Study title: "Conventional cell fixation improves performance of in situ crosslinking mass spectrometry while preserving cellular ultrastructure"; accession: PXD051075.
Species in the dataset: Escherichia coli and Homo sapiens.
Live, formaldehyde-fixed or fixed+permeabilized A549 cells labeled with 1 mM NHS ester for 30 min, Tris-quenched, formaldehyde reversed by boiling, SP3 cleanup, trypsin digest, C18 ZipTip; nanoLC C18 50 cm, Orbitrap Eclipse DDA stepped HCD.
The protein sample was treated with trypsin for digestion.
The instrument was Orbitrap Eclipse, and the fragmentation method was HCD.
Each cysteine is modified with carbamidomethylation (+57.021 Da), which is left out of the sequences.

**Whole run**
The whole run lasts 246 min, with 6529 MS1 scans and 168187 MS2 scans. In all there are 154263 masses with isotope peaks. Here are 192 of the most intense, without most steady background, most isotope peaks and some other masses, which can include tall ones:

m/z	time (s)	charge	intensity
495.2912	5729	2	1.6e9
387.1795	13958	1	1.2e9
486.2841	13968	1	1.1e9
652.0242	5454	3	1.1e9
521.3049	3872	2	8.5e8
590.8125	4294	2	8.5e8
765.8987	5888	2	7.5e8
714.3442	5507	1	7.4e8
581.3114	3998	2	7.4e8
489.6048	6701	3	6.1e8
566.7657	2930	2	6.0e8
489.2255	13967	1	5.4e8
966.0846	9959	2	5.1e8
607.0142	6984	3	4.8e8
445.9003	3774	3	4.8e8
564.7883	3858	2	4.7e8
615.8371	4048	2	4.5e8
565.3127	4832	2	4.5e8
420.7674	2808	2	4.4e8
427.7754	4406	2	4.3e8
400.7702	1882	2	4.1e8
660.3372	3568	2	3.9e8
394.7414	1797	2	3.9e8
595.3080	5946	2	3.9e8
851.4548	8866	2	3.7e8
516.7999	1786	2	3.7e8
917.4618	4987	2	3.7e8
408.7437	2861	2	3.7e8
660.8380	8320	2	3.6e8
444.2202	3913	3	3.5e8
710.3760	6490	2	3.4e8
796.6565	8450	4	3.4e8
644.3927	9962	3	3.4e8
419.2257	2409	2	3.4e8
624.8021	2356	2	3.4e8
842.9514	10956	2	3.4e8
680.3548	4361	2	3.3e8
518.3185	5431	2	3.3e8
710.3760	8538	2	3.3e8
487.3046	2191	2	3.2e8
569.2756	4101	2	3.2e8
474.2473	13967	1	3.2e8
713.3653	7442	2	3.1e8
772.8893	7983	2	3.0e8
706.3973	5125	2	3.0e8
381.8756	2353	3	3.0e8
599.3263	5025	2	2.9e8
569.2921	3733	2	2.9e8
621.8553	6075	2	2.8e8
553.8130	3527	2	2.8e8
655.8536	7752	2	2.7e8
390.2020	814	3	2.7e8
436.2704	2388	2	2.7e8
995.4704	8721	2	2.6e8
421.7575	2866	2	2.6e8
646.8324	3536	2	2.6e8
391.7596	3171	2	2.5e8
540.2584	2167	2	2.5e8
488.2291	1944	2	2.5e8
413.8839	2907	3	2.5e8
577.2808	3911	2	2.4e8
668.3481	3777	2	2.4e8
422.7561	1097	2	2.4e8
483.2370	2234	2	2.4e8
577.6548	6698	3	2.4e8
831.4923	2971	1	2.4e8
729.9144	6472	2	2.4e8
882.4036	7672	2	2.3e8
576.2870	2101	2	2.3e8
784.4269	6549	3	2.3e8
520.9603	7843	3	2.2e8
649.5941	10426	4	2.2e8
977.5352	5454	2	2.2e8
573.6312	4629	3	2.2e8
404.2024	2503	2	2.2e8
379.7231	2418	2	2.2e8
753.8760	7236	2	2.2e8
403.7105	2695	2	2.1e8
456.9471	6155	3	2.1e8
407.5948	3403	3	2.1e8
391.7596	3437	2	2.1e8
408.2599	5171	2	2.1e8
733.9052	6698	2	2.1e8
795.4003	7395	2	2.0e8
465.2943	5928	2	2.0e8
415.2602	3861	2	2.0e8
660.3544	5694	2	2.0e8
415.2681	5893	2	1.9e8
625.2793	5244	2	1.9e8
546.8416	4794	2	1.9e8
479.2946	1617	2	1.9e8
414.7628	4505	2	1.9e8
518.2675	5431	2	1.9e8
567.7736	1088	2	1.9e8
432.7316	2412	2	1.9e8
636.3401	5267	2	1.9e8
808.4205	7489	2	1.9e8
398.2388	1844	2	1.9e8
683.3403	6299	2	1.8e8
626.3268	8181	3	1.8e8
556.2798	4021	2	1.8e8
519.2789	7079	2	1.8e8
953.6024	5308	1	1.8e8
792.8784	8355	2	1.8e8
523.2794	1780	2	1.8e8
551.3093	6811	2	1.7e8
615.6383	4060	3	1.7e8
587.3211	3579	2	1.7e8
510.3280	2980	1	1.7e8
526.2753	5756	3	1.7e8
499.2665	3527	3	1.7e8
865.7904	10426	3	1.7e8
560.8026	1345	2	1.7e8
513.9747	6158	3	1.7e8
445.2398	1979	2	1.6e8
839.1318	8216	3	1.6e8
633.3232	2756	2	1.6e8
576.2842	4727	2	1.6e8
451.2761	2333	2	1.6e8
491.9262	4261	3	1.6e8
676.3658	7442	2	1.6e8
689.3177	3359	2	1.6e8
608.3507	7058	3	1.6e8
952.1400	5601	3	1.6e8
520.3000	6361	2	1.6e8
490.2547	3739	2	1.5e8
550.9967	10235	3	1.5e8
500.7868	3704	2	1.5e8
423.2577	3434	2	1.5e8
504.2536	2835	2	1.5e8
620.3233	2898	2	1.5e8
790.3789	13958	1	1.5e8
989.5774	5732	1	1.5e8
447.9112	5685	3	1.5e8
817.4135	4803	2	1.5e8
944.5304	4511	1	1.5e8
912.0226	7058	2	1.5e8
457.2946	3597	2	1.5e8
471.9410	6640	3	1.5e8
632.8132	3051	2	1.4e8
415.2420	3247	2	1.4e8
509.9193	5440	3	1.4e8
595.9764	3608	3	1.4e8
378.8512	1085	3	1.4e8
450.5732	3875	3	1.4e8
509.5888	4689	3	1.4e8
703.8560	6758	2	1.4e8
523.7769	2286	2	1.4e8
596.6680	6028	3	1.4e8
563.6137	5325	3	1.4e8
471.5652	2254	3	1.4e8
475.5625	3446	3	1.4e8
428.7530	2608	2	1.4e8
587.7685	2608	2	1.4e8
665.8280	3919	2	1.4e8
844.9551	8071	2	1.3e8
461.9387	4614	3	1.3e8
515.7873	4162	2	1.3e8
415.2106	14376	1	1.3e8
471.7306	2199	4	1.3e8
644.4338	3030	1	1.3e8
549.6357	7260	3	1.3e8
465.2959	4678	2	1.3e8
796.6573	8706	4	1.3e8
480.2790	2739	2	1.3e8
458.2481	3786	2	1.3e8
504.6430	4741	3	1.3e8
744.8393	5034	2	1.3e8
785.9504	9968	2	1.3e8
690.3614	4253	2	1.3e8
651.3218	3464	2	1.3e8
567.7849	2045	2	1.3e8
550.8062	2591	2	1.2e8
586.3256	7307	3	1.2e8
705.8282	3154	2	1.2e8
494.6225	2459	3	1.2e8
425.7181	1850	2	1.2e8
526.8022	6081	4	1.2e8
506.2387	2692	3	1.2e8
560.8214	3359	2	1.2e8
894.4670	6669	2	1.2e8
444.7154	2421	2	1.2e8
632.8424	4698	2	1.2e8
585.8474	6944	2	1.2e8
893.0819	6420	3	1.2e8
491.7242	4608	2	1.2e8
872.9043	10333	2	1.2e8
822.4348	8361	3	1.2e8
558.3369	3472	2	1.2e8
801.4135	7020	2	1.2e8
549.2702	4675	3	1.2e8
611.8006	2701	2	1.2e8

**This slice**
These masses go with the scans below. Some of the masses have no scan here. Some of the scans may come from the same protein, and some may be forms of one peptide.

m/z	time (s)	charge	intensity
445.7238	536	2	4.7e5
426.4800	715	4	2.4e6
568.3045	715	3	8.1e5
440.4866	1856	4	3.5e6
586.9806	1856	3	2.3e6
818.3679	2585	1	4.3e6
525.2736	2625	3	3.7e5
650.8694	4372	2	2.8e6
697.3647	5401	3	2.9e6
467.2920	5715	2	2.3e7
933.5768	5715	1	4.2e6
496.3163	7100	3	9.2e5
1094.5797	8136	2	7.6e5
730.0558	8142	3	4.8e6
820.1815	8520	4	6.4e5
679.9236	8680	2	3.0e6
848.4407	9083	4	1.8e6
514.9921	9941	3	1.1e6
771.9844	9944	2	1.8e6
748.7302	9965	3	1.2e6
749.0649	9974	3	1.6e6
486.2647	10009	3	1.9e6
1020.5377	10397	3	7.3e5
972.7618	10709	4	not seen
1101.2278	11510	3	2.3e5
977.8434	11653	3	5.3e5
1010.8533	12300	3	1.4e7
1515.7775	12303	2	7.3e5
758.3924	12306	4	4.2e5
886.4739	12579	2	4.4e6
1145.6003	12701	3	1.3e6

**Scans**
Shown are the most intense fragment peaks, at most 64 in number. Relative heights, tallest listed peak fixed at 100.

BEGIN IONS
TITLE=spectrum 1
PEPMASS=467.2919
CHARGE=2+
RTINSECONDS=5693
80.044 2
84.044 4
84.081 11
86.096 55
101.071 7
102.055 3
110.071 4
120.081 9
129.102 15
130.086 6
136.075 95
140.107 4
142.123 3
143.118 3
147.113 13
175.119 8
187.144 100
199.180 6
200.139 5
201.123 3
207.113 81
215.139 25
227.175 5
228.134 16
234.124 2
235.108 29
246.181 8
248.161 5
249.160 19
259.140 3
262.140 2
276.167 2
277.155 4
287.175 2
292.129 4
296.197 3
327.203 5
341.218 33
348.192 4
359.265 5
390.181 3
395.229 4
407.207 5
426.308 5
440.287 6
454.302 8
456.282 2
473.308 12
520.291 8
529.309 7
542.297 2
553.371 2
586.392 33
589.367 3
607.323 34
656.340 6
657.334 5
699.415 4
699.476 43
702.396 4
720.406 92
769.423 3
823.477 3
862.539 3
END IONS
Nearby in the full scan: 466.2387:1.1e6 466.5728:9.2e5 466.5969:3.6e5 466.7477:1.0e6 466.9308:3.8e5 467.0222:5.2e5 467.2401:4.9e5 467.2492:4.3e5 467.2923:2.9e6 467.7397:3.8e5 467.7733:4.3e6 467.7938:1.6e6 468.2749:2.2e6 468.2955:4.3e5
Peptide: AYILNLVK
Certainty: confident, 99%
Also possible: -
Ions assigned:
147.11: y(1)
246.18: y(2)
359.27: y(3)
473.31: y(4)
586.39: y(5)
699.48: y(6)
862.54: y(7)
235.11: b(2)
348.19: b(3)
129.10: y(1)-H2O
130.09: y(1)-NH3
456.28: y(4)-NH3
207.11: a(2)
199.18: internal-IL-CO
200.14: internal-LN-CO
227.18: internal-IL
228.13: internal-LN
249.16: internal-YI-CO
277.16: internal-YI
327.20: internal-NLV
341.22: internal-ILN
440.29: internal-LNLV
454.30: internal-ILNL
84.08: imm. K-NH3
86.10: imm. L/I
136.08: imm. Y
Probable second peptide in the scan: TILSLMTR (2+), giving y(1) 175.12, b(2) 215.14, y(2) 276.17, y(3) 407.21, y(4) 520.29, y(5) 607.32, y(6) 720.41

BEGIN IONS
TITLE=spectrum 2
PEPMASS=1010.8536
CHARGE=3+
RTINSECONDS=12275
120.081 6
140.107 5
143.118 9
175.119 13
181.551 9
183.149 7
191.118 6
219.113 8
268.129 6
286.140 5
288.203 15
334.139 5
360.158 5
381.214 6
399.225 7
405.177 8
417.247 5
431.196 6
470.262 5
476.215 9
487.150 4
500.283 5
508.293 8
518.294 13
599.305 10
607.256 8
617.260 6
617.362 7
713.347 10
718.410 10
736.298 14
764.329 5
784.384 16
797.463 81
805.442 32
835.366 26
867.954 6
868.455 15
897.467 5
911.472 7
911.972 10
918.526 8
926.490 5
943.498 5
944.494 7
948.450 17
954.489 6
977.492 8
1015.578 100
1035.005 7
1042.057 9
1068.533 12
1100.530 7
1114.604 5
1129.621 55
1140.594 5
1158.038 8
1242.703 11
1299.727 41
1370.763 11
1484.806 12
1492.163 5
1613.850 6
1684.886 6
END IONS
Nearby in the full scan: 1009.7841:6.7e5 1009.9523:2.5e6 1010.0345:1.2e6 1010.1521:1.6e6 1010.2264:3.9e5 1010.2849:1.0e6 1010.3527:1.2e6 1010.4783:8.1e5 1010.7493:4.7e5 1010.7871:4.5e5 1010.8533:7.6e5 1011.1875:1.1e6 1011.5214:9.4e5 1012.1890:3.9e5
Peptide: AFADAMEVIPSTLAENAGLNPISTVTELR
Certainty: confident, 99%
Also possible: -
Ions assigned:
175.12: y(1)
288.20: y(2)
417.25: y(3)
518.29: y(4)
617.36: y(5)
718.41: y(6)
805.44: y(7)
918.53: y(8)
1015.58: y(9)
508.29: y(9)++
1129.62: y(10)
1242.70: y(11)
1299.73: y(12)
1370.76: y(13)
1484.81: y(14)
1613.85: y(15)
1684.89: y(16)
1042.06: y(20)++
219.11: b(2)
405.18: b(4)
476.22: b(5)
607.26: b(6)
736.30: b(7)
835.37: b(8)
948.45: b(9)
500.28: y(4)-H2O
191.12: a(2)
268.13: internal-PST-H2O
286.14: internal-PST
334.14: internal-FAD
360.16: internal-MEV
399.23: internal-IPST
431.20: internal-AMEV
470.26: internal-PSTLA
599.31: internal-PSTLAE
120.08: imm. F

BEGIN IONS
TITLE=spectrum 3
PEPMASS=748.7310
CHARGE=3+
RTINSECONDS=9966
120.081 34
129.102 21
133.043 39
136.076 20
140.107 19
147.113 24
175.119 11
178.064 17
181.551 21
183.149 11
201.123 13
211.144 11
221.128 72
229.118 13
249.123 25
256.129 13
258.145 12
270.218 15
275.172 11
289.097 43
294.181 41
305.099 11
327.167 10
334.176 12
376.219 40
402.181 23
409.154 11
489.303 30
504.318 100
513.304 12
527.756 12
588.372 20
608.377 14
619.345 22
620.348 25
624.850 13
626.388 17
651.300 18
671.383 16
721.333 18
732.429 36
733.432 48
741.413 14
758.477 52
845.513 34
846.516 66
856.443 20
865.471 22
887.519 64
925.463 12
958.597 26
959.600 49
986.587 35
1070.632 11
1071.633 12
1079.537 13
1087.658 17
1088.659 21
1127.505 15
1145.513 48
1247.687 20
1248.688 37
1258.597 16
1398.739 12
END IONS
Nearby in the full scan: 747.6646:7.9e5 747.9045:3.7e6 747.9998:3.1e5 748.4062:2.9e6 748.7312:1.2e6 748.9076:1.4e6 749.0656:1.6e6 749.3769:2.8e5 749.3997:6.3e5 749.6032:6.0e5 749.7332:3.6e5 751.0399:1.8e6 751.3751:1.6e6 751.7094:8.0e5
Peptide: (prop)-KLGGTIDDCELVEGLVLTQK
Certainty: possible, 40%
Also possible: K(prop)LGGTIDDCELVEGLVLTQK - unlikely, 15%; none of these - possible, 45%
The site of the modification is ambiguous.
Ions assigned (best match):
147.11: y(1)
275.17: y(2)
376.22: y(3)
489.30: y(4)
588.37: y(5)
758.48: y(7)
887.52: y(8)
986.59: y(9)
513.30: b(5)
626.39: b(6)
741.41: b(7)
856.44: b(8)
1145.51: b(10)
1258.60: b(11)
129.10: y(1)-H2O
258.15: y(2)-NH3
608.38: b(6)-H2O
1127.51: b(10)-H2O
270.22: a(2)
133.04: imm. C(cam)

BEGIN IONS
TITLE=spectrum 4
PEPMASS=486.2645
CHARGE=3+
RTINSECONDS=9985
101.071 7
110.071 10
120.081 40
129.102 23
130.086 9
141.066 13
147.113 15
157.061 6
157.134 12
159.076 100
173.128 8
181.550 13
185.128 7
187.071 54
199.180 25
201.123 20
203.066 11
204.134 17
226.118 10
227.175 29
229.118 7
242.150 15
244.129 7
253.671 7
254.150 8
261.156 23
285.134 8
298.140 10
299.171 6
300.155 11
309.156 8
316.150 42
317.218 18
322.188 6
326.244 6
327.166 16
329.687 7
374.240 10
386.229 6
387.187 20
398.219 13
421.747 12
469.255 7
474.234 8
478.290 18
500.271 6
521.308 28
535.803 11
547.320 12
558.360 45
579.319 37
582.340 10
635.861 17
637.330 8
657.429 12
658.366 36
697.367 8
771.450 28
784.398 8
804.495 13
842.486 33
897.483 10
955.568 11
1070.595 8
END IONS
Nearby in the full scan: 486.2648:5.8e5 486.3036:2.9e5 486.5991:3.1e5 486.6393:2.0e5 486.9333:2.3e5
Peptide: DALSDLALHFLNK
Certainty: confident, 99%
Also possible: -
Ions assigned:
147.11: y(1)
261.16: y(2)
374.24: y(3)
521.31: y(4)
658.37: y(5)
329.69: y(5)++
771.45: y(6)
386.23: y(6)++
842.49: y(7)
421.75: y(7)++
955.57: y(8)
478.29: y(8)++
1070.60: y(9)
535.80: y(9)++
579.32: y(10)++
635.86: y(11)++
187.07: b(2)
300.16: b(3)
387.19: b(4)
129.10: y(1)-H2O
130.09: y(1)-NH3
244.13: y(2)-NH3
159.08: a(2)
157.13: internal-AL-CO
173.13: internal-LS-CO
185.13: internal-AL
201.12: internal-LS
203.07: internal-SD
229.12: internal-DL
285.13: internal-HF
298.14: internal-LSD-H2O
316.15: internal-LSD
322.19: internal-ALH
398.22: internal-LHF
469.26: internal-ALHF
110.07: imm. H
120.08: imm. F

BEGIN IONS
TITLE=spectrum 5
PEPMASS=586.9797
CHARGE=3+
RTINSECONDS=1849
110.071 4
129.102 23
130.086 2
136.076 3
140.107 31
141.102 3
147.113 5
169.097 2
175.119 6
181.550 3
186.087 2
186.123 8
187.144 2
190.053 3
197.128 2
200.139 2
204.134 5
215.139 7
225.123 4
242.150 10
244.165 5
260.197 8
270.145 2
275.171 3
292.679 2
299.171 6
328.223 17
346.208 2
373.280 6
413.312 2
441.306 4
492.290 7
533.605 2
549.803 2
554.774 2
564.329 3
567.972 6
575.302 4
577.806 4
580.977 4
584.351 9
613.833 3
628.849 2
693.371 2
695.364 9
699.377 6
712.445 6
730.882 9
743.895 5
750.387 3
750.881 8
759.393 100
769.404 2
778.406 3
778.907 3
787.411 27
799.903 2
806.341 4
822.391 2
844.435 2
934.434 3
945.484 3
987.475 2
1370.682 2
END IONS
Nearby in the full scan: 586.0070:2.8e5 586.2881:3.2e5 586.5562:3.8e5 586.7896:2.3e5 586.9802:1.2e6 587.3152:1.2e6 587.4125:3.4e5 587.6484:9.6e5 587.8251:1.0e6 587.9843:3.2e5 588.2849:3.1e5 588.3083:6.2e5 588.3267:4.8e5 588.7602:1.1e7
Peptide: GK(prop)GAYQDRDKPAQIR
Certainty: probable, 90%
Also possible: -
Ions assigned:
175.12: y(1)
584.35: y(5)
292.68: y(5)++
712.45: y(6)
492.29: y(8)++
549.80: y(9)++
613.83: y(10)++
695.36: y(11)++
730.88: y(12)++
759.39: y(13)++
567.97: y(14)+++
242.15: b(2)
299.17: b(3)
750.39: y(13)-H2O++
750.88: y(13)-NH3++
225.12: b(2)-NH3
580.98: parent-H2O+++
141.10: internal-PA-CO
169.10: internal-PA
136.08: imm. Y

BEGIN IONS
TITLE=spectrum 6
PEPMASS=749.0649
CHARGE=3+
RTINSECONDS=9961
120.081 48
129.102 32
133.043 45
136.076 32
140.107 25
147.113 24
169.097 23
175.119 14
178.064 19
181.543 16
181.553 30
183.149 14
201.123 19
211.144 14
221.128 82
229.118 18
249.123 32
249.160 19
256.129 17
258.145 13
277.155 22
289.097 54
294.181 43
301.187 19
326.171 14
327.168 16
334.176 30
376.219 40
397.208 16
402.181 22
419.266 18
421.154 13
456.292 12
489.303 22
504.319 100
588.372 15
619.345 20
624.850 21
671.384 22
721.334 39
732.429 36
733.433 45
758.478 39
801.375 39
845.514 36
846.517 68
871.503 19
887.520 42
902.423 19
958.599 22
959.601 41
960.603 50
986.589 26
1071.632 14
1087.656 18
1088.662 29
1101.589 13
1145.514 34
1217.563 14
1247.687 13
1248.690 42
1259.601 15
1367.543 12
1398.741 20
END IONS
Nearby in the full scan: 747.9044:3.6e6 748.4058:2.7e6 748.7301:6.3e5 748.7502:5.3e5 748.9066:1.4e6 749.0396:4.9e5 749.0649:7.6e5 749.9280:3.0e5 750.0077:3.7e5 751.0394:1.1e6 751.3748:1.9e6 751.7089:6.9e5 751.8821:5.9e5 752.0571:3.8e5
Peptide: K(prop)LGGTIDDCELVEGLVLTQK isolated at M+1
Certainty: possible, 40%
Also possible: none of these - possible, 60%
Ions assigned:
147.11: y(1)
376.22: y(3)
489.30: y(4)
588.37: y(5)
758.48: y(7)
887.52: y(8)
986.59: y(9)
1145.51: b(10)
129.10: y(1)-H2O
258.15: y(2)-NH3
133.04: imm. C(cam)

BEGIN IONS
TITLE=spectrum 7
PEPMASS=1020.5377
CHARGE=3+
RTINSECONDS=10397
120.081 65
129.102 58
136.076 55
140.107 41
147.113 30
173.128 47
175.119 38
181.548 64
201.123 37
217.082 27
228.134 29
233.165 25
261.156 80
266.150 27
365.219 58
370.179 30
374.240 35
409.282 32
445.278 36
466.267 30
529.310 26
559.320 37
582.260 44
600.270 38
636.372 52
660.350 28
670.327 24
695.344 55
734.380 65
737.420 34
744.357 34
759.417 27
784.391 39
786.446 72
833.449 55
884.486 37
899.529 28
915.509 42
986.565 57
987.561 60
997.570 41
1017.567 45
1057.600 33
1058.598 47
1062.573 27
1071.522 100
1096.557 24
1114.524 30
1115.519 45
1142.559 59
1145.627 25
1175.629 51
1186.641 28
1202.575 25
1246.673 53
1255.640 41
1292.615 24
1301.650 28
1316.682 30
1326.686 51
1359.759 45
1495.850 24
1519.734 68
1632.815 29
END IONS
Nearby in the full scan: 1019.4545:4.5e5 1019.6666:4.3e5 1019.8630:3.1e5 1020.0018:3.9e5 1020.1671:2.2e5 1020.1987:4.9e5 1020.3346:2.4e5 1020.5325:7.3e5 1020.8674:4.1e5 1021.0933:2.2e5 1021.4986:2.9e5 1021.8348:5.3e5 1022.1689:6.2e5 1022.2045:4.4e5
Peptide: KLGGTIDDCELVEGLVLTQK(prop)VSNSGITR isolated at M+1
Certainty: possible, 40%
Also possible: none of these - possible, 60%
Ions assigned:
175.12: y(1)
734.38: y(7)
833.45: y(8)
1017.57: y(9)
1145.63: y(10)
1246.67: y(11)
1359.76: y(12)
1202.58: b(11)
1301.65: b(12)
744.36: b(14)++
1326.69: b(25)-H2O++
228.13: internal-LGG

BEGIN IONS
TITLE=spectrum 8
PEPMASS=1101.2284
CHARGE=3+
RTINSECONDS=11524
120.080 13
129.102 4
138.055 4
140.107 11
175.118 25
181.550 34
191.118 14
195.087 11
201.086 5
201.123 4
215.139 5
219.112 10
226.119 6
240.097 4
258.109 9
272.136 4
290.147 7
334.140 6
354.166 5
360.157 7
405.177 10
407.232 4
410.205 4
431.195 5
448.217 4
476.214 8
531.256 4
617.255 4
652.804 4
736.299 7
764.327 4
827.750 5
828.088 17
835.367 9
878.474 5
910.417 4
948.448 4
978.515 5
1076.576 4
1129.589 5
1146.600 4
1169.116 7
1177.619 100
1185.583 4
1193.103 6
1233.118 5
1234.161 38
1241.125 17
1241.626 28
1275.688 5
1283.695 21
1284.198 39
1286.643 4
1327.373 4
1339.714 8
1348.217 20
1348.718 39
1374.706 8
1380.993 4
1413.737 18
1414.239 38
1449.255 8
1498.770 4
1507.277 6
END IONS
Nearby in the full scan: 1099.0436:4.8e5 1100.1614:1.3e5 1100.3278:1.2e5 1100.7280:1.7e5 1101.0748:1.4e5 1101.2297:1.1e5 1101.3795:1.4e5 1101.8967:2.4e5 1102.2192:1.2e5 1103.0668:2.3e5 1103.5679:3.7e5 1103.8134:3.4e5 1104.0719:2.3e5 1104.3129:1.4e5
Compared with scan 2, the neutral mass is about 271.12 Da heavier. Recurring here: that scan's b(2), b(4), b(5), b(7), b(8), b(9) and y(1). Moved by the same mass, divided by the ion's charge: that scan's y(7) to 1076.58 (y(9) here), y(20)++ to 1177.62 (y(22)++ here).
Peptide: AFADAMEVIPSTLAENAGLNPISTVTELRN(deam)R
Certainty: likely, 70%
Also possible: AFADAMEVIPSTLAEN(deam)AGLNPISTVTELRNR - unlikely, 5%; none of these - unlikely, 25%
The site of the modification is ambiguous.
Ions assigned (best match):
175.12: y(1)
1076.58: y(9)
878.47: y(16)++
978.52: y(18)++
1177.62: y(22)++
1234.16: y(23)++
1283.70: y(24)++
1348.22: y(25)++
1413.74: y(26)++
1449.26: y(27)++
219.11: b(2)
290.15: b(3)
405.18: b(4)
476.21: b(5)
736.30: b(7)
835.37: b(8)
948.45: b(9)
1169.12: y(22)-NH3++
1339.71: y(25)-NH3++
272.14: b(3)-H2O
191.12: a(2)
448.22: a(5)
201.09: internal-AE
201.12: internal-IS
215.14: internal-TL
258.11: internal-ADA
334.14: internal-FAD
360.16: internal-MEV
431.20: internal-AMEV
120.08: imm. F
1284.20: y(24)++ iso1
1348.72: y(25)++ iso1
1414.24: y(26)++ iso1

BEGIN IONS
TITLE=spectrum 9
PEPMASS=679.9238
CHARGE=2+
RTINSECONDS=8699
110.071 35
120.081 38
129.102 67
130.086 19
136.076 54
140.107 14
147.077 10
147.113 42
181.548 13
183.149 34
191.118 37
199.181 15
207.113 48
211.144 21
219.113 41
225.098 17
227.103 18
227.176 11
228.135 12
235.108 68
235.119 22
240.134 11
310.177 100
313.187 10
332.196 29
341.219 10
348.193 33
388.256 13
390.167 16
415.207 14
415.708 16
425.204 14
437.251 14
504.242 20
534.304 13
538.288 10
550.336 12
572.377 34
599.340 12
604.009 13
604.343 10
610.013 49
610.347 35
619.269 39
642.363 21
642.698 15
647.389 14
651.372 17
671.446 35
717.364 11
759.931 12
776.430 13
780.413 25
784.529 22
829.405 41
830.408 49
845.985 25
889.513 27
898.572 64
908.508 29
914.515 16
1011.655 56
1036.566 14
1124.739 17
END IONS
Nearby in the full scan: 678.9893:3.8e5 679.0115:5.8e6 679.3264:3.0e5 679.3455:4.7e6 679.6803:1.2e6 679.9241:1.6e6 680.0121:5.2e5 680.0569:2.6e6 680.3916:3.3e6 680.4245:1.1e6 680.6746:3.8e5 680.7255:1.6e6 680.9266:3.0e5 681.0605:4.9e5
Compared with scan 1, the neutral mass is about 425.26 Da heavier. The peaks in common include that scan's b(2), b(3) and y(1). Shifted by that mass: that scan's y(2) to 671.45 (y(5) here), y(3) to 784.53 (y(6) here), y(4) to 898.57 (y(7) here), y(5) to 1011.66 (y(8) here), y(6) to 1124.74 (y(9) here).
Peptide: AYILNLVK(prop)QIK
Certainty: probable, 90%
Also possible: -
Ions assigned:
147.11: y(1)
388.26: y(3)
572.38: y(4)
671.45: y(5)
784.53: y(6)
898.57: y(7)
1011.66: y(8)
1124.74: y(9)
235.11: b(2)
348.19: b(3)
129.10: y(1)-H2O
130.09: y(1)-NH3
207.11: a(2)
341.22: internal-ILN
136.08: imm. Y

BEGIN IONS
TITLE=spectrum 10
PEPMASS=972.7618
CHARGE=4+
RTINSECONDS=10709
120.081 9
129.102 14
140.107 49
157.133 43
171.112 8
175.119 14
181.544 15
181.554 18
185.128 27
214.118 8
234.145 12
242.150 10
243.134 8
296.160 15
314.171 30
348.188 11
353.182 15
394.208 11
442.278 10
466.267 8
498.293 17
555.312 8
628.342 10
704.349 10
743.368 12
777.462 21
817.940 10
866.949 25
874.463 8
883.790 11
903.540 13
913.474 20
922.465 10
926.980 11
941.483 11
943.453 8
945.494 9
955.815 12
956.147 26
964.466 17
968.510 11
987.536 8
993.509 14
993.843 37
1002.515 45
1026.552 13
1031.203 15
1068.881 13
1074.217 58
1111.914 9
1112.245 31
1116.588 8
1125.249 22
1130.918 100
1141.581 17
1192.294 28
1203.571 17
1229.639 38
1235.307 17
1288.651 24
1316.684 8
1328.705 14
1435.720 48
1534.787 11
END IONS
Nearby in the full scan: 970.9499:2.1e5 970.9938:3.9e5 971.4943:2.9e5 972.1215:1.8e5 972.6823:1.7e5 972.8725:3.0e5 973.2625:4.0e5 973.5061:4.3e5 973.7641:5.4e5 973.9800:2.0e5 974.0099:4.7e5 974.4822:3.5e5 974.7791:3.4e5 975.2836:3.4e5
Peptide: ALEK(prop)GIEILTDMSRPVELSDRETLLNSATTSLNSK
Certainty: possible, 40%
Also possible: none of these - possible, 60%
Ions assigned:
234.15: y(2)
348.19: y(3)
817.94: y(15)++
883.79: y(24)+++
955.82: y(26)+++
993.51: y(27)+++
1031.20: y(28)+++
1074.22: y(29)+++
1111.91: y(30)+++
1130.92: y(31)+++
1192.29: y(32)+++
1235.31: y(33)+++
185.13: b(2)
314.17: b(3)
498.29: b(4)
555.31: b(5)
1026.55: b(18)++
129.10: y(1)-H2O
296.16: b(3)-H2O
157.13: a(2)
968.51: parent-NH3++++
171.11: internal-GI
242.15: internal-K(prop)G
243.13: internal-LE
956.15: y(26)+++ iso1
993.84: y(27)+++ iso1
1112.25: y(30)+++ iso1

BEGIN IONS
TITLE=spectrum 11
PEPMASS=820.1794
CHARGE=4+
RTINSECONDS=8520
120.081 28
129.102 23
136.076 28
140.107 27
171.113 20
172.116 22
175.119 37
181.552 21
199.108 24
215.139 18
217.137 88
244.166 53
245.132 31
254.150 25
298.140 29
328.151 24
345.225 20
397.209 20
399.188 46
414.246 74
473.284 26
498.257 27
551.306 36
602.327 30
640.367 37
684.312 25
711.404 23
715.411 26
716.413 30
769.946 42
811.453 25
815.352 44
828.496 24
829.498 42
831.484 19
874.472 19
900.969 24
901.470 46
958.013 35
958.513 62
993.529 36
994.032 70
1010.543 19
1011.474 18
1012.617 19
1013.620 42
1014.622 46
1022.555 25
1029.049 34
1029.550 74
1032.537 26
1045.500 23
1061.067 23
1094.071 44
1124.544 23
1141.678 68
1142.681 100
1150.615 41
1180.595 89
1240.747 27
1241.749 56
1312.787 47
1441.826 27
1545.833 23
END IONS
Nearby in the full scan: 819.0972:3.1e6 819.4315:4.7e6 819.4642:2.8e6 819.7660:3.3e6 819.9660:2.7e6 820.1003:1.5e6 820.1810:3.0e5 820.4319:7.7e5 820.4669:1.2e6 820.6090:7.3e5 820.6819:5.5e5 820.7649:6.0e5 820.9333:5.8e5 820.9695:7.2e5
Peptide: MIQDGKGDVTITNDGATILK(prop)QMQVLHPAAR
Certainty: unlikely, 35%
Also possible: none of these - likely, 65%
Ions assigned:
175.12: y(1)
414.25: y(4)
551.31: y(5)
1022.56: y(9)
1150.62: y(10)
831.48: y(14)++
245.13: b(2)
1045.50: b(10)
217.14: a(2)

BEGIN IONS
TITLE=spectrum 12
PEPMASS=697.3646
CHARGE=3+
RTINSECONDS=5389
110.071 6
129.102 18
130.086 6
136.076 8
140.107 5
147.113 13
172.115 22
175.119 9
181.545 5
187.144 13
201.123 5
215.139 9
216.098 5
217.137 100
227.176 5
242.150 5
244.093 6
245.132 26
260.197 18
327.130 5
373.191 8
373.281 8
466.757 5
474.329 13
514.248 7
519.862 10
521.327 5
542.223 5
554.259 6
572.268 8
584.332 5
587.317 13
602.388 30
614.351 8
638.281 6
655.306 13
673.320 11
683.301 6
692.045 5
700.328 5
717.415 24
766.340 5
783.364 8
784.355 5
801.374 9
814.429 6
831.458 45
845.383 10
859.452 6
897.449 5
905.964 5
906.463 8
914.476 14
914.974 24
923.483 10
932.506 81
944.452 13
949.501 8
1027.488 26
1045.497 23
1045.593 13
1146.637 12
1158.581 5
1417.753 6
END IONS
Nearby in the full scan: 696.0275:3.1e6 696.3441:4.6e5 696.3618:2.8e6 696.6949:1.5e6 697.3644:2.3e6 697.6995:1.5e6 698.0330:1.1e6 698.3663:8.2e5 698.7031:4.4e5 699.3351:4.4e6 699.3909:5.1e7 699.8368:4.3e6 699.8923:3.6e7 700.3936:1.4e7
Peptide: MIQDGKGDVTITNDGATILK
Certainty: confident, 99%
Also possible: -
Ions assigned:
147.11: y(1)
260.20: y(2)
373.28: y(3)
187.14: y(3)++
474.33: y(4)
602.39: y(6)
717.42: y(7)
831.46: y(8)
932.51: y(9)
466.76: y(9)++
1045.59: y(10)
1146.64: y(11)
1417.75: y(14)
859.45: y(17)++
923.48: y(18)++
245.13: b(2)
373.19: b(3)
845.38: b(8)
944.45: b(9)
1045.50: b(10)
1158.58: b(11)
129.10: y(1)-H2O
130.09: y(1)-NH3
814.43: y(8)-NH3
614.35: y(12)-H2O++
914.97: y(18)-NH3++
1027.49: b(10)-H2O
514.25: b(10)-H2O++
217.14: a(2)
201.12: internal-VT
215.14: internal-TI
216.10: internal-TN
227.18: internal-IL
242.15: internal-IQ
244.09: internal-QD

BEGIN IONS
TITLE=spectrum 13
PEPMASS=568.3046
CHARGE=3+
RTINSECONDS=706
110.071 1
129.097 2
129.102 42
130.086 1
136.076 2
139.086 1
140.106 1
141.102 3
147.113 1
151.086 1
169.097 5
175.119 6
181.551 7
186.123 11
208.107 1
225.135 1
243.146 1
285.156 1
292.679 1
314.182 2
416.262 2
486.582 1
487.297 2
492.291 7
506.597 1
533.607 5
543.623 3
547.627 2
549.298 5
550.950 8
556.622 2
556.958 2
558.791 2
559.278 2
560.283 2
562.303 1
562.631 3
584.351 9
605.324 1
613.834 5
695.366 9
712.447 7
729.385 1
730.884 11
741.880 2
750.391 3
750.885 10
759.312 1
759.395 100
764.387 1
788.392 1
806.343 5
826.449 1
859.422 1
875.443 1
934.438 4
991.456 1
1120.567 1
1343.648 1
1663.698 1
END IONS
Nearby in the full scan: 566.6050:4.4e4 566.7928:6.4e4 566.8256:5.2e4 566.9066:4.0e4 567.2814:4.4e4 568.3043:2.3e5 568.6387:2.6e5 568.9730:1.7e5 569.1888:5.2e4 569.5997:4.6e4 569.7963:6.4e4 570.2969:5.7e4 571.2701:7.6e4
Compared with scan 5, this peptide measures about 56.03 Da lighter. Recurring here: scan 5's y(5), y(5)++, y(6), y(8)++, y(10)++, y(11)++, y(12)++ and y(13)++. Moved by the same mass, divided by the ion's charge: scan 5's b(2) to 186.12, b(3) to 243.15, y(14)+++ to 549.30.
Peptide: GKGAYQDRDKPAQIR
Certainty: confident, 99%
Also possible: -
Ions assigned:
175.12: y(1)
416.26: y(3)
487.30: y(4)
584.35: y(5)
292.68: y(5)++
712.45: y(6)
492.29: y(8)++
613.83: y(10)++
695.37: y(11)++
730.88: y(12)++
759.40: y(13)++
506.60: y(13)+++
549.30: y(14)+++
186.12: b(2)
243.15: b(3)
314.18: b(4)
991.46: b(9)
560.28: b(10)++
605.32: y(10)-NH3++
750.39: y(13)-H2O++
750.89: y(13)-NH3++
169.10: b(2)-NH3
225.14: b(3)-H2O
562.30: parent-H2O+++
562.63: parent-NH3+++
136.08: imm. Y

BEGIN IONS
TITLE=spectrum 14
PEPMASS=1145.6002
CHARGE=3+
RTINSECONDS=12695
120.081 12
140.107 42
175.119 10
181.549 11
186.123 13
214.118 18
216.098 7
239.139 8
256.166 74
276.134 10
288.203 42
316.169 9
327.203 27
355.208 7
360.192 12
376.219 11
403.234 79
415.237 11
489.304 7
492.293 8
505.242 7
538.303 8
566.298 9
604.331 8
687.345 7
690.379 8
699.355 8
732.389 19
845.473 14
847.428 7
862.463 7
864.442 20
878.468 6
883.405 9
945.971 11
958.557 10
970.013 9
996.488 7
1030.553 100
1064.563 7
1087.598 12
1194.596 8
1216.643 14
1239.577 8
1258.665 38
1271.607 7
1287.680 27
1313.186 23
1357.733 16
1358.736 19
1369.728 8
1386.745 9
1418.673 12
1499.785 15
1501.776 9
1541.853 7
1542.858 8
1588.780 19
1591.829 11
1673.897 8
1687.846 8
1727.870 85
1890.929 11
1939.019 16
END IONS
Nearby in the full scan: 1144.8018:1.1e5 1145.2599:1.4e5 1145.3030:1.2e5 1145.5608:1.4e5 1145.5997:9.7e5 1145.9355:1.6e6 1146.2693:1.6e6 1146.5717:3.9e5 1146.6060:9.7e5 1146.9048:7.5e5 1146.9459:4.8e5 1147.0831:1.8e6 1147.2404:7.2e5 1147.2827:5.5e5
Peptide: VVSQYSSLLSPMSVNAVMK(prop)VIDPATATSVDLR
Certainty: possible, 40%
Also possible: none of these - possible, 60%
Ions assigned:
175.12: y(1)
288.20: y(2)
403.23: y(3)
690.38: y(6)
862.46: y(8)
1030.55: y(10)
1258.67: y(12)
1357.73: y(13)
1541.85: y(14)
864.44: b(8)
1064.56: b(10)
1939.02: y(18)-H2O
970.01: y(18)-H2O++
847.43: b(8)-NH3
415.24: internal-VMK(prop)
1358.74: y(13) iso1
1542.86: y(14) iso1

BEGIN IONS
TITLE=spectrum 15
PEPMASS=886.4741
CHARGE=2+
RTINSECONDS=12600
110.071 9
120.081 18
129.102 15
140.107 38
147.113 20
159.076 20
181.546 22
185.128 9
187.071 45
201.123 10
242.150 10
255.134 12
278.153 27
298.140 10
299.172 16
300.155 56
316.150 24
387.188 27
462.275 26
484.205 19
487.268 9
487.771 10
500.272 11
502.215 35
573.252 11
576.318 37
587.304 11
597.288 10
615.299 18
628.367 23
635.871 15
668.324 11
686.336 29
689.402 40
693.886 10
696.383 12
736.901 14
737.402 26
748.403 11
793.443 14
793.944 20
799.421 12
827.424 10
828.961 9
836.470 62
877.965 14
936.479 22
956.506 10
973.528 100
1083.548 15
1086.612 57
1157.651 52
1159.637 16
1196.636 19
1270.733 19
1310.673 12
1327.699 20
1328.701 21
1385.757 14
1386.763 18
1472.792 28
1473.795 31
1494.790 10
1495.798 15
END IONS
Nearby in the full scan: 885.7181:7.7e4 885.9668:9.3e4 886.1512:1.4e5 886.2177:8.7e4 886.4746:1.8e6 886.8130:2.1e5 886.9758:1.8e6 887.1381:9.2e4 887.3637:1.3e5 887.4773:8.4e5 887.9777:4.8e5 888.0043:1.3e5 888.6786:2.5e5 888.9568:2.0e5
Compared with scan 4, the neutral mass is about 315.16 Da heavier. Shared peaks include that scan's b(2), b(3), b(4) and y(1). Moved by the same mass, divided by the ion's charge: that scan's y(2) to 576.32 (y(4) here), y(3) to 689.40 (y(5) here), y(4) to 836.47 (y(6) here), y(5) to 973.53 (y(7) here), y(5)++ to 487.27 (y(7)++ here).
Peptide: DALSDLALHFLNK(prop)MK
Certainty: probable, 90%
Also possible: -
Ions assigned:
147.11: y(1)
278.15: y(2)
462.28: y(3)
576.32: y(4)
689.40: y(5)
836.47: y(6)
973.53: y(7)
487.27: y(7)++
1086.61: y(8)
1157.65: y(9)
1270.73: y(10)
635.87: y(10)++
1385.76: y(11)
1472.79: y(12)
736.90: y(12)++
793.44: y(13)++
828.96: y(14)++
187.07: b(2)
300.16: b(3)
387.19: b(4)
502.22: b(5)
615.30: b(6)
686.34: b(7)
799.42: b(8)
936.48: b(9)
1083.55: b(10)
1196.64: b(11)
1310.67: b(12)
1494.79: b(13)
129.10: y(1)-H2O
956.51: y(7)-NH3
484.21: b(5)-H2O
597.29: b(6)-H2O
668.32: b(7)-H2O
159.08: a(2)
587.30: a(6)
877.97: parent-NH3++
185.13: internal-AL
201.12: internal-LS
298.14: internal-LSD-H2O
299.17: internal-NK(prop)
316.15: internal-LSD
110.07: imm. H
120.08: imm. F
487.77: y(7)++ iso1
793.94: y(13)++ iso1
1386.76: y(11) iso1
1473.80: y(12) iso1
1495.80: b(13) iso1

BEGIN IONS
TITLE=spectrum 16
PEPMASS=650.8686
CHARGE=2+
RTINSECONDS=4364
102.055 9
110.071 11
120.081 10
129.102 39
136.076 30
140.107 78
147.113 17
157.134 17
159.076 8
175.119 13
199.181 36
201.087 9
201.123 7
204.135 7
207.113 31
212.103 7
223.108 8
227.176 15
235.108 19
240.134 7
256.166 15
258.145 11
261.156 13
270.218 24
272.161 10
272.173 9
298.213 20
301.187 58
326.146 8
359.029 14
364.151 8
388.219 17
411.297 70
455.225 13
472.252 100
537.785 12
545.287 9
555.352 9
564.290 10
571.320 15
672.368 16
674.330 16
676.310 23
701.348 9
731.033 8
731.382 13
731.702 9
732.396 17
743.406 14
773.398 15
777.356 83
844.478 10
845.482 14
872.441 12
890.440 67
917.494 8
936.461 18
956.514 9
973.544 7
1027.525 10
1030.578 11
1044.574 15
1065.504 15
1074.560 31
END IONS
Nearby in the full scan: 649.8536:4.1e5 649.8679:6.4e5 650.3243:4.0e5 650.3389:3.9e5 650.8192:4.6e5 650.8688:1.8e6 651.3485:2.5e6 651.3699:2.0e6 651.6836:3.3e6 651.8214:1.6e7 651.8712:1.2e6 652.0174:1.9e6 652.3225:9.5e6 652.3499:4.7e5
Peptide: LLK(prop)ITGCASPGK
Certainty: probable, 90%
Also possible: -
Ions assigned:
147.11: y(1)
204.14: y(2)
301.19: y(3)
388.22: y(4)
676.31: y(7)
777.36: y(8)
890.44: y(9)
1074.56: y(10)
537.79: y(10)++
227.18: b(2)
411.30: b(3)
129.10: y(1)-H2O
199.18: a(2)
272.16: internal-ITG

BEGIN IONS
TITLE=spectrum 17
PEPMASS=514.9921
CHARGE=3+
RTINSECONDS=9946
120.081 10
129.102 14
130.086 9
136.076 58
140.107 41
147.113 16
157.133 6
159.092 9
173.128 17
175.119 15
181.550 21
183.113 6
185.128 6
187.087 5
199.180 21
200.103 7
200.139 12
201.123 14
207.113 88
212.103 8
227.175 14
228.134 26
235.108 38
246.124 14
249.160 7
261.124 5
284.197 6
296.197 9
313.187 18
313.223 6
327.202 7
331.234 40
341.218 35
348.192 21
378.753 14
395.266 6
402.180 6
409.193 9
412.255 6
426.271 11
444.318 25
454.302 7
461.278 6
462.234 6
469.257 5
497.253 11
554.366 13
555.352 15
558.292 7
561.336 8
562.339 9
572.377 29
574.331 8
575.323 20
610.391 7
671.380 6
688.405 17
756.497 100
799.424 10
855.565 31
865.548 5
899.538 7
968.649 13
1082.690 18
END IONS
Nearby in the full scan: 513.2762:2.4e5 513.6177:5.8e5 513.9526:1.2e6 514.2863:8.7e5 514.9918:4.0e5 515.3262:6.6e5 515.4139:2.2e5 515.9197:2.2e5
Against scan 9, this peptide measures about 184.12 Da heavier. Shared peaks include scan 9's b(2), b(3) and y(1). Moved by the same mass: that scan's y(3) to 572.38 (y(4) here), y(4) to 756.50 (y(5) here), y(5) to 855.57 (y(6) here), y(6) to 968.65 (y(7) here), y(7) to 1082.69 (y(8) here).
Peptide: AYILNLVK(prop)QIK(prop)K
Certainty: probable, 90%
Also possible: -
Ions assigned:
147.11: y(1)
331.23: y(2)
444.32: y(3)
572.38: y(4)
756.50: y(5)
378.75: y(5)++
855.57: y(6)
968.65: y(7)
1082.69: y(8)
235.11: b(2)
348.19: b(3)
461.28: b(4)
575.32: b(5)
688.41: b(6)
129.10: y(1)-H2O
130.09: y(1)-NH3
313.22: y(2)-H2O
554.37: y(4)-H2O
555.35: y(4)-NH3
558.29: b(5)-NH3
671.38: b(6)-NH3
207.11: a(2)
199.18: internal-IL-CO
200.14: internal-LN-CO
227.18: internal-IL
228.13: internal-LN
284.20: internal-VK(prop)
313.19: internal-K(prop)Q
327.20: internal-NLV
341.22: internal-ILN
412.26: internal-VK(prop)Q
426.27: internal-K(prop)QI
454.30: internal-ILNL
610.39: internal-K(prop)QIK(prop)
136.08: imm. Y

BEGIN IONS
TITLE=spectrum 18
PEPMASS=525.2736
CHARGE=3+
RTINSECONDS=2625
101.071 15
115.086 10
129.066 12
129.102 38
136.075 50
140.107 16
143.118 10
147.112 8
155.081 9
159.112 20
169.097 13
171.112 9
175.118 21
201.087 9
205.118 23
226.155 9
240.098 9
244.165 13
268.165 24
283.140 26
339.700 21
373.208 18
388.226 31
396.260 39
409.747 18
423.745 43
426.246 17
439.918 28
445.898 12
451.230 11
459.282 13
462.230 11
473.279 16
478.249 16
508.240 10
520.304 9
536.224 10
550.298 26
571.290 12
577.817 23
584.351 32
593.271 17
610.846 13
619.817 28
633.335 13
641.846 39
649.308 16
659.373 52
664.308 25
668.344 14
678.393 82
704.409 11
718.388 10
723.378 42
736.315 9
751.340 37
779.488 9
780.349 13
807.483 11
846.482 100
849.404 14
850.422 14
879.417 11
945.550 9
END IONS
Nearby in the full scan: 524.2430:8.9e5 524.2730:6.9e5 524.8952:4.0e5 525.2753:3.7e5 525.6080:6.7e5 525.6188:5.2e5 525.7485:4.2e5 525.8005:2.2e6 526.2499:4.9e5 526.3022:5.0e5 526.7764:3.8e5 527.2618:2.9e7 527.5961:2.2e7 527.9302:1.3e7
Peptide: GAYQDRDK(prop)PAQIR
Certainty: probable, 85%
Also possible: none of these - unlikely, 15%
Ions assigned:
175.12: y(1)
584.35: y(5)
520.30: y(8)++
577.82: y(9)++
641.85: y(10)++
723.38: y(11)++
129.07: b(2)
633.34: y(10)-NH3++
101.07: a(2)
136.08: imm. Y

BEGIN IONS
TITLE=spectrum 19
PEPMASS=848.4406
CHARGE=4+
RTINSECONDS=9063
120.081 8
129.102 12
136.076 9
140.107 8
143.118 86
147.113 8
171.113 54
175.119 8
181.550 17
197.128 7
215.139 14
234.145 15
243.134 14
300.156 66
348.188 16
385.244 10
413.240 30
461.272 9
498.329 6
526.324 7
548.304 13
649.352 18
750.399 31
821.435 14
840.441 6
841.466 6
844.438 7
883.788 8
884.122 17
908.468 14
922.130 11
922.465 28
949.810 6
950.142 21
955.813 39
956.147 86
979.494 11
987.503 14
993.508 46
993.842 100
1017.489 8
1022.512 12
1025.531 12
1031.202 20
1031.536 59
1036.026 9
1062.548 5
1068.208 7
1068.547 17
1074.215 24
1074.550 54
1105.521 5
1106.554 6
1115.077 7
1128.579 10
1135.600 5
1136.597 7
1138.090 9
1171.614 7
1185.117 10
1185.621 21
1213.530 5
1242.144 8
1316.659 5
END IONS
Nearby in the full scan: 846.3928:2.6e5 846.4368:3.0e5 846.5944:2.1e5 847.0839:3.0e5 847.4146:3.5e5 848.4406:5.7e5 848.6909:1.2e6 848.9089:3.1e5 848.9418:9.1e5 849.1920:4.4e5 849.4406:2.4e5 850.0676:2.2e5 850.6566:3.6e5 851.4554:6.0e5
Peptide: GIEILTDMSRPVELSDRETLLNSATTSLNSK
Certainty: confident, 99%
Also possible: -
Ions assigned:
147.11: y(1)
234.15: y(2)
348.19: y(3)
461.27: y(4)
548.30: y(5)
649.35: y(6)
750.40: y(7)
821.44: y(8)
908.47: y(9)
1022.51: y(10)
1135.60: y(11)
1138.09: y(21)++
883.79: y(24)+++
922.13: y(25)+++
955.81: y(26)+++
993.51: y(27)+++
1031.20: y(28)+++
1074.22: y(29)+++
171.11: b(2)
300.16: b(3)
413.24: b(4)
526.32: b(5)
1128.58: b(20)++
1185.12: b(21)++
1242.14: b(22)++
129.10: y(1)-H2O
1316.66: y(24)-NH3++
143.12: a(2)
385.24: a(4)
498.33: a(5)
197.13: internal-PV
215.14: internal-LT
243.13: internal-IE
884.12: y(24)+++ iso1
922.47: y(25)+++ iso1
956.15: y(26)+++ iso1
993.84: y(27)+++ iso1
1031.54: y(28)+++ iso1
1074.55: y(29)+++ iso1
1136.60: y(11) iso1
1185.62: b(21)++ iso1

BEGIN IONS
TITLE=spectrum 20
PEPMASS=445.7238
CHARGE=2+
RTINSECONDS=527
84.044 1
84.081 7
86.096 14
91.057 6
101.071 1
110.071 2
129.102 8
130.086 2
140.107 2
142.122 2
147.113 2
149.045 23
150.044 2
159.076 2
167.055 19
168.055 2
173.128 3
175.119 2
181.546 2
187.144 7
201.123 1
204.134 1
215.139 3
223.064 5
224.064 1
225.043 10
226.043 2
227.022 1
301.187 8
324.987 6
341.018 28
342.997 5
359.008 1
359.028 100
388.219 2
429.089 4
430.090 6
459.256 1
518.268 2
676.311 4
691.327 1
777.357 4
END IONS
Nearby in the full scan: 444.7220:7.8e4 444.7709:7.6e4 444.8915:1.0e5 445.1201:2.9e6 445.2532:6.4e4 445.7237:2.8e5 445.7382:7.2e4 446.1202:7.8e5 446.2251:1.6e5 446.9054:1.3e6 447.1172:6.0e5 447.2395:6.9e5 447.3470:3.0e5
Against scan 16, the neutral mass is about 410.29 Da lighter. Shared peaks include that scan's y(1), y(2), y(3), y(4), y(7) and y(8).
Peptide: ITGCASPGK
Certainty: confident, 99%
Also possible: -
Ions assigned:
147.11: y(1)
204.13: y(2)
301.19: y(3)
388.22: y(4)
459.26: y(5)
676.31: y(7)
777.36: y(8)
215.14: b(2)
129.10: y(1)-H2O
130.09: y(1)-NH3
187.14: a(2)
84.08: imm. K-NH3
86.10: imm. L/I

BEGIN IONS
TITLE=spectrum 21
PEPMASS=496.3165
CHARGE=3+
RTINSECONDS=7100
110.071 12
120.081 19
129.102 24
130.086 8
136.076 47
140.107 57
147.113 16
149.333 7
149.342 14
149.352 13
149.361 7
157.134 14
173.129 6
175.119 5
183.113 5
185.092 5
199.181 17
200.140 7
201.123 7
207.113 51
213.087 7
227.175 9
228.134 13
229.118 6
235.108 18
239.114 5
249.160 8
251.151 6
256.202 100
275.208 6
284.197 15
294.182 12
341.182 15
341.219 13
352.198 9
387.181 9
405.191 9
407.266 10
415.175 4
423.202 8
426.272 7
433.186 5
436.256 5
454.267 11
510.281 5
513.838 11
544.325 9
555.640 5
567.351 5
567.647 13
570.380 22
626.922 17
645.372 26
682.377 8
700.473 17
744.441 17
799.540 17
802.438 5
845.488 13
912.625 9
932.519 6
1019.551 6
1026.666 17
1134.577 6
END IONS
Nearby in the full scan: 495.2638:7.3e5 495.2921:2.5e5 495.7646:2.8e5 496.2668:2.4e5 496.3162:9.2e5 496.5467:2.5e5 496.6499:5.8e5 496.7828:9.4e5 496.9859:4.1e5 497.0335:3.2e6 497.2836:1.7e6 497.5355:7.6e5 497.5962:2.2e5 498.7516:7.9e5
Compared with scan 17, this peptide measures about 56.03 Da lighter. The peaks in common include that scan's b(2) and y(1). Shifted by that mass: scan 17's y(2) to 275.21, y(5) to 700.47, y(6) to 799.54, y(7) to 912.63, y(8) to 1026.67.
Peptide: AYILNLVK(prop)QIKK
Certainty: likely, 80%
Also possible: AYILNLVKQIK(prop)K - unlikely, 5%
The site of the modification is ambiguous.
Ions assigned (best match):
147.11: y(1)
275.21: y(2)
700.47: y(5)
799.54: y(6)
912.63: y(7)
1026.67: y(8)
513.84: y(8)++
570.38: y(9)++
626.92: y(10)++
235.11: b(2)
129.10: y(1)-H2O
130.09: y(1)-NH3
207.11: a(2)
341.22: internal-ILN
426.27: internal-K(prop)QI
136.08: imm. Y

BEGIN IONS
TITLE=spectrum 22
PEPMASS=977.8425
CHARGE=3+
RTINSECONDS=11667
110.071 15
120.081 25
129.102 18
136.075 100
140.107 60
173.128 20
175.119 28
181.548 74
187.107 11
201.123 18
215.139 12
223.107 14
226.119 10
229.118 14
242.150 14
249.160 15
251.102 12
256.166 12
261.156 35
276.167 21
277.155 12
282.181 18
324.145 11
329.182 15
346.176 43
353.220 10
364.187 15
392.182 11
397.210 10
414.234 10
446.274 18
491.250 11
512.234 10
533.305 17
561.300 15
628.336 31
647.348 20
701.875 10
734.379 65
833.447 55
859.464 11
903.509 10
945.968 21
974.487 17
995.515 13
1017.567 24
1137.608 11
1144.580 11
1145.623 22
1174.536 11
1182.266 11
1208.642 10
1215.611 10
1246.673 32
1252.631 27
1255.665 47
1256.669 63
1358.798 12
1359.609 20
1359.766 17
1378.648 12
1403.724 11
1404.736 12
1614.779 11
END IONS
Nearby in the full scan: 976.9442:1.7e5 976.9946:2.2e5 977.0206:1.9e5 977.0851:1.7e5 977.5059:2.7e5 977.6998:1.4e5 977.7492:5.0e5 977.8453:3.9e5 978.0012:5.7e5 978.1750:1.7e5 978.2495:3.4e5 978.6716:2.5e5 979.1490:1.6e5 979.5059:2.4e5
Peptide: LGGTIDDCELVEGLVLTQK(prop)VSNSGITR isolated at M+1
Certainty: probable, 90%
Also possible: -
Ions assigned:
175.12: y(1)
276.17: y(2)
446.27: y(4)
533.31: y(5)
647.35: y(6)
734.38: y(7)
833.45: y(8)
1017.57: y(9)
1145.62: y(10)
1246.67: y(11)
1359.77: y(12)
329.18: b(4)
1359.61: b(13)
414.23: internal-TQK(prop)

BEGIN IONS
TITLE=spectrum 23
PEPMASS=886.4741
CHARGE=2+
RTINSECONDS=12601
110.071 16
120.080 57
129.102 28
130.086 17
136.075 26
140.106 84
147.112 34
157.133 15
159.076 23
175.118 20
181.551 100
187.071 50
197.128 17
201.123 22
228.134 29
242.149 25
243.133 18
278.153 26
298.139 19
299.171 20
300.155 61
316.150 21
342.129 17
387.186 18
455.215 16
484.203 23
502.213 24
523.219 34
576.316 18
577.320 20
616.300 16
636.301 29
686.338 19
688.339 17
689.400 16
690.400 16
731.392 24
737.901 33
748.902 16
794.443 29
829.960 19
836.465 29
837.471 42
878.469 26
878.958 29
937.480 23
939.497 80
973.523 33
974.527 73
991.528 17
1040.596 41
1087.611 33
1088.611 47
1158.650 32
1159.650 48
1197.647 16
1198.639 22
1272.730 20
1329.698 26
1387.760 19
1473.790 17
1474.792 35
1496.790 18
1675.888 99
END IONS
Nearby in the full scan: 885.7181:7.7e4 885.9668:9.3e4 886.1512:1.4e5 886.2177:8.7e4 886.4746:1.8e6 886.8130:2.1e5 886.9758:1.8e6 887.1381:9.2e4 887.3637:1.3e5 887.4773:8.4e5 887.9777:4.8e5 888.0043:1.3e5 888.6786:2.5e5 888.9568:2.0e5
The same precursor as scan 15 and at about the same time. The peaks in common include that scan's b(5), b(7), y(1), y(2), y(4), y(5), y(6) and y(7).
Peptide: DALSDLALHFLNK(prop)MK
Certainty: probable, 85%
Also possible: none of these - unlikely, 15%
Ions assigned:
147.11: y(1)
278.15: y(2)
576.32: y(4)
689.40: y(5)
836.47: y(6)
973.52: y(7)
187.07: b(2)
300.16: b(3)
387.19: b(4)
502.21: b(5)
686.34: b(7)
129.10: y(1)-H2O
130.09: y(1)-NH3
484.20: b(5)-H2O
159.08: a(2)
298.14: internal-LSD-H2O
316.15: internal-LSD
110.07: imm. H
120.08: imm. F

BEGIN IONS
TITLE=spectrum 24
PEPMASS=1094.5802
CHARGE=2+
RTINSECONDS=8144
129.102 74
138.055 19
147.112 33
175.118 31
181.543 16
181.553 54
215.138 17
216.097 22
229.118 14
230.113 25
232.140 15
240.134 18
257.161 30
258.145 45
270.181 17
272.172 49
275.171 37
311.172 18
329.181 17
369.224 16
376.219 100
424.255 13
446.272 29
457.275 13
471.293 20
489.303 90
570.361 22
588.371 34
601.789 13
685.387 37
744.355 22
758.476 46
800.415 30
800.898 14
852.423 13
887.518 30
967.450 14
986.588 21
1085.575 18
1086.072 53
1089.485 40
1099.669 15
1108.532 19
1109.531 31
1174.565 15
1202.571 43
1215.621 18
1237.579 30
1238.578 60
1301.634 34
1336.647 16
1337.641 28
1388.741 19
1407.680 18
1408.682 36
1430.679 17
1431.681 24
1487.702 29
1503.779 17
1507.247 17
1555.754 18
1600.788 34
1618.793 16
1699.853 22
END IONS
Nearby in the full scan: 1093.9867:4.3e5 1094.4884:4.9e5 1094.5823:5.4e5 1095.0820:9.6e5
Peptide: KLGGTIDDCELVEGLVLTQK
Certainty: confident, 99%
Also possible: -
Ions assigned:
147.11: y(1)
275.17: y(2)
376.22: y(3)
489.30: y(4)
588.37: y(5)
758.48: y(7)
887.52: y(8)
986.59: y(9)
1099.67: y(10)
1388.74: y(12)
1503.78: y(13)
1618.79: y(14)
457.28: b(5)
570.36: b(6)
685.39: b(7)
800.42: b(8)
1089.49: b(10)
1202.57: b(11)
601.79: b(11)++
1301.63: b(12)
1430.68: b(13)
1487.70: b(14)
744.36: b(14)++
1600.79: b(15)
800.90: b(15)++
1699.85: b(16)
129.10: y(1)-H2O
257.16: y(2)-H2O
258.15: y(2)-NH3
471.29: y(4)-H2O
1085.58: parent-H2O++
1086.07: parent-NH3++
215.14: internal-TI
216.10: internal-GGT
229.12: internal-ID
230.11: internal-TQ
270.18: internal-GLV
329.18: internal-LGGT
1431.68: b(13) iso1

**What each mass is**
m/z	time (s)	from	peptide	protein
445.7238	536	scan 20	ITGCASPGK	CCT4
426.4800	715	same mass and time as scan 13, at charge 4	GKGAYQDRDKPAQIR	CCT4
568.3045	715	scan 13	GKGAYQDRDKPAQIR	CCT4
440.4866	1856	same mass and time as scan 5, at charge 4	GK(prop)GAYQDRDKPAQIR	CCT4
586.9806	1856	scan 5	GK(prop)GAYQDRDKPAQIR	CCT4
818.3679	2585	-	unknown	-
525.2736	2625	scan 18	GAYQDRDK(prop)PAQIR	CCT4
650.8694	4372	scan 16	LLK(prop)ITGCASPGK	CCT4
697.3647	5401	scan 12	MIQDGKGDVTITNDGATILK	CCT4
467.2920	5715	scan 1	AYILNLVK	CCT4
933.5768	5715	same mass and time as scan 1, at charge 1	AYILNLVK	CCT4
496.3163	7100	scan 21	AYILNLVK(prop)QIKK (site uncertain)	CCT4
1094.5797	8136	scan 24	KLGGTIDDCELVEGLVLTQK	CCT4
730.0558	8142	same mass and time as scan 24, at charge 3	KLGGTIDDCELVEGLVLTQK	CCT4
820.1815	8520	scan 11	MIQDGKGDVTITNDGATILK(prop)QMQVLHPAAR (only a guess)	CCT4, if the peptide is right
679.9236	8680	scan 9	AYILNLVK(prop)QIK	CCT4
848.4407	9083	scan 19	GIEILTDMSRPVELSDRETLLNSATTSLNSK	CCT4
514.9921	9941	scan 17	AYILNLVK(prop)QIK(prop)K	CCT4
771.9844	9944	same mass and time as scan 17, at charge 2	AYILNLVK(prop)QIK(prop)K	CCT4
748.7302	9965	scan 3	(prop)-KLGGTIDDCELVEGLVLTQK (only a guess)	CCT4, if the peptide is right
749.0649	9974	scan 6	K(prop)LGGTIDDCELVEGLVLTQK isolated at M+1 (only a guess)	CCT4, if the peptide is right
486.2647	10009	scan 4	DALSDLALHFLNK	CCT4
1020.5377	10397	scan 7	KLGGTIDDCELVEGLVLTQK(prop)VSNSGITR isolated at M+1 (only a guess)	CCT4, if the peptide is right
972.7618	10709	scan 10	ALEK(prop)GIEILTDMSRPVELSDRETLLNSATTSLNSK (only a guess)	CCT4, if the peptide is right
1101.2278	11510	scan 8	AFADAMEVIPSTLAENAGLNPISTVTELRN(deam)R (uncertain)	CCT4, if the peptide is right
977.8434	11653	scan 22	LGGTIDDCELVEGLVLTQK(prop)VSNSGITR isolated at M+1	CCT4
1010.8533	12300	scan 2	AFADAMEVIPSTLAENAGLNPISTVTELR	CCT4
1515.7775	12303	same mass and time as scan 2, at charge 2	AFADAMEVIPSTLAENAGLNPISTVTELR	CCT4
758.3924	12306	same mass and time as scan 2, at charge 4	AFADAMEVIPSTLAENAGLNPISTVTELR	CCT4
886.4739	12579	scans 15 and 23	DALSDLALHFLNK(prop)MK	CCT4
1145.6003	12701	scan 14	VVSQYSSLLSPMSVNAVMK(prop)VIDPATATSVDLR (only a guess)	CCT4, if the peptide is right

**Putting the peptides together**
- Scans 1, 2, 4, 5, 9, 12, 13, 15, 16, 17, 18, 19, 20, 21, 22, 23 and 24: 14 peptides of T-complex protein 1 subunit delta (CCT4, P50991). These scans cover residues 20-34, 60-79, 144-174, 213-240, 281-292, 307-321, 373-384 and 453-481 of its 539 residues. Scans 3, 6, 7, 8, 10, 11 and 14 may belong here too.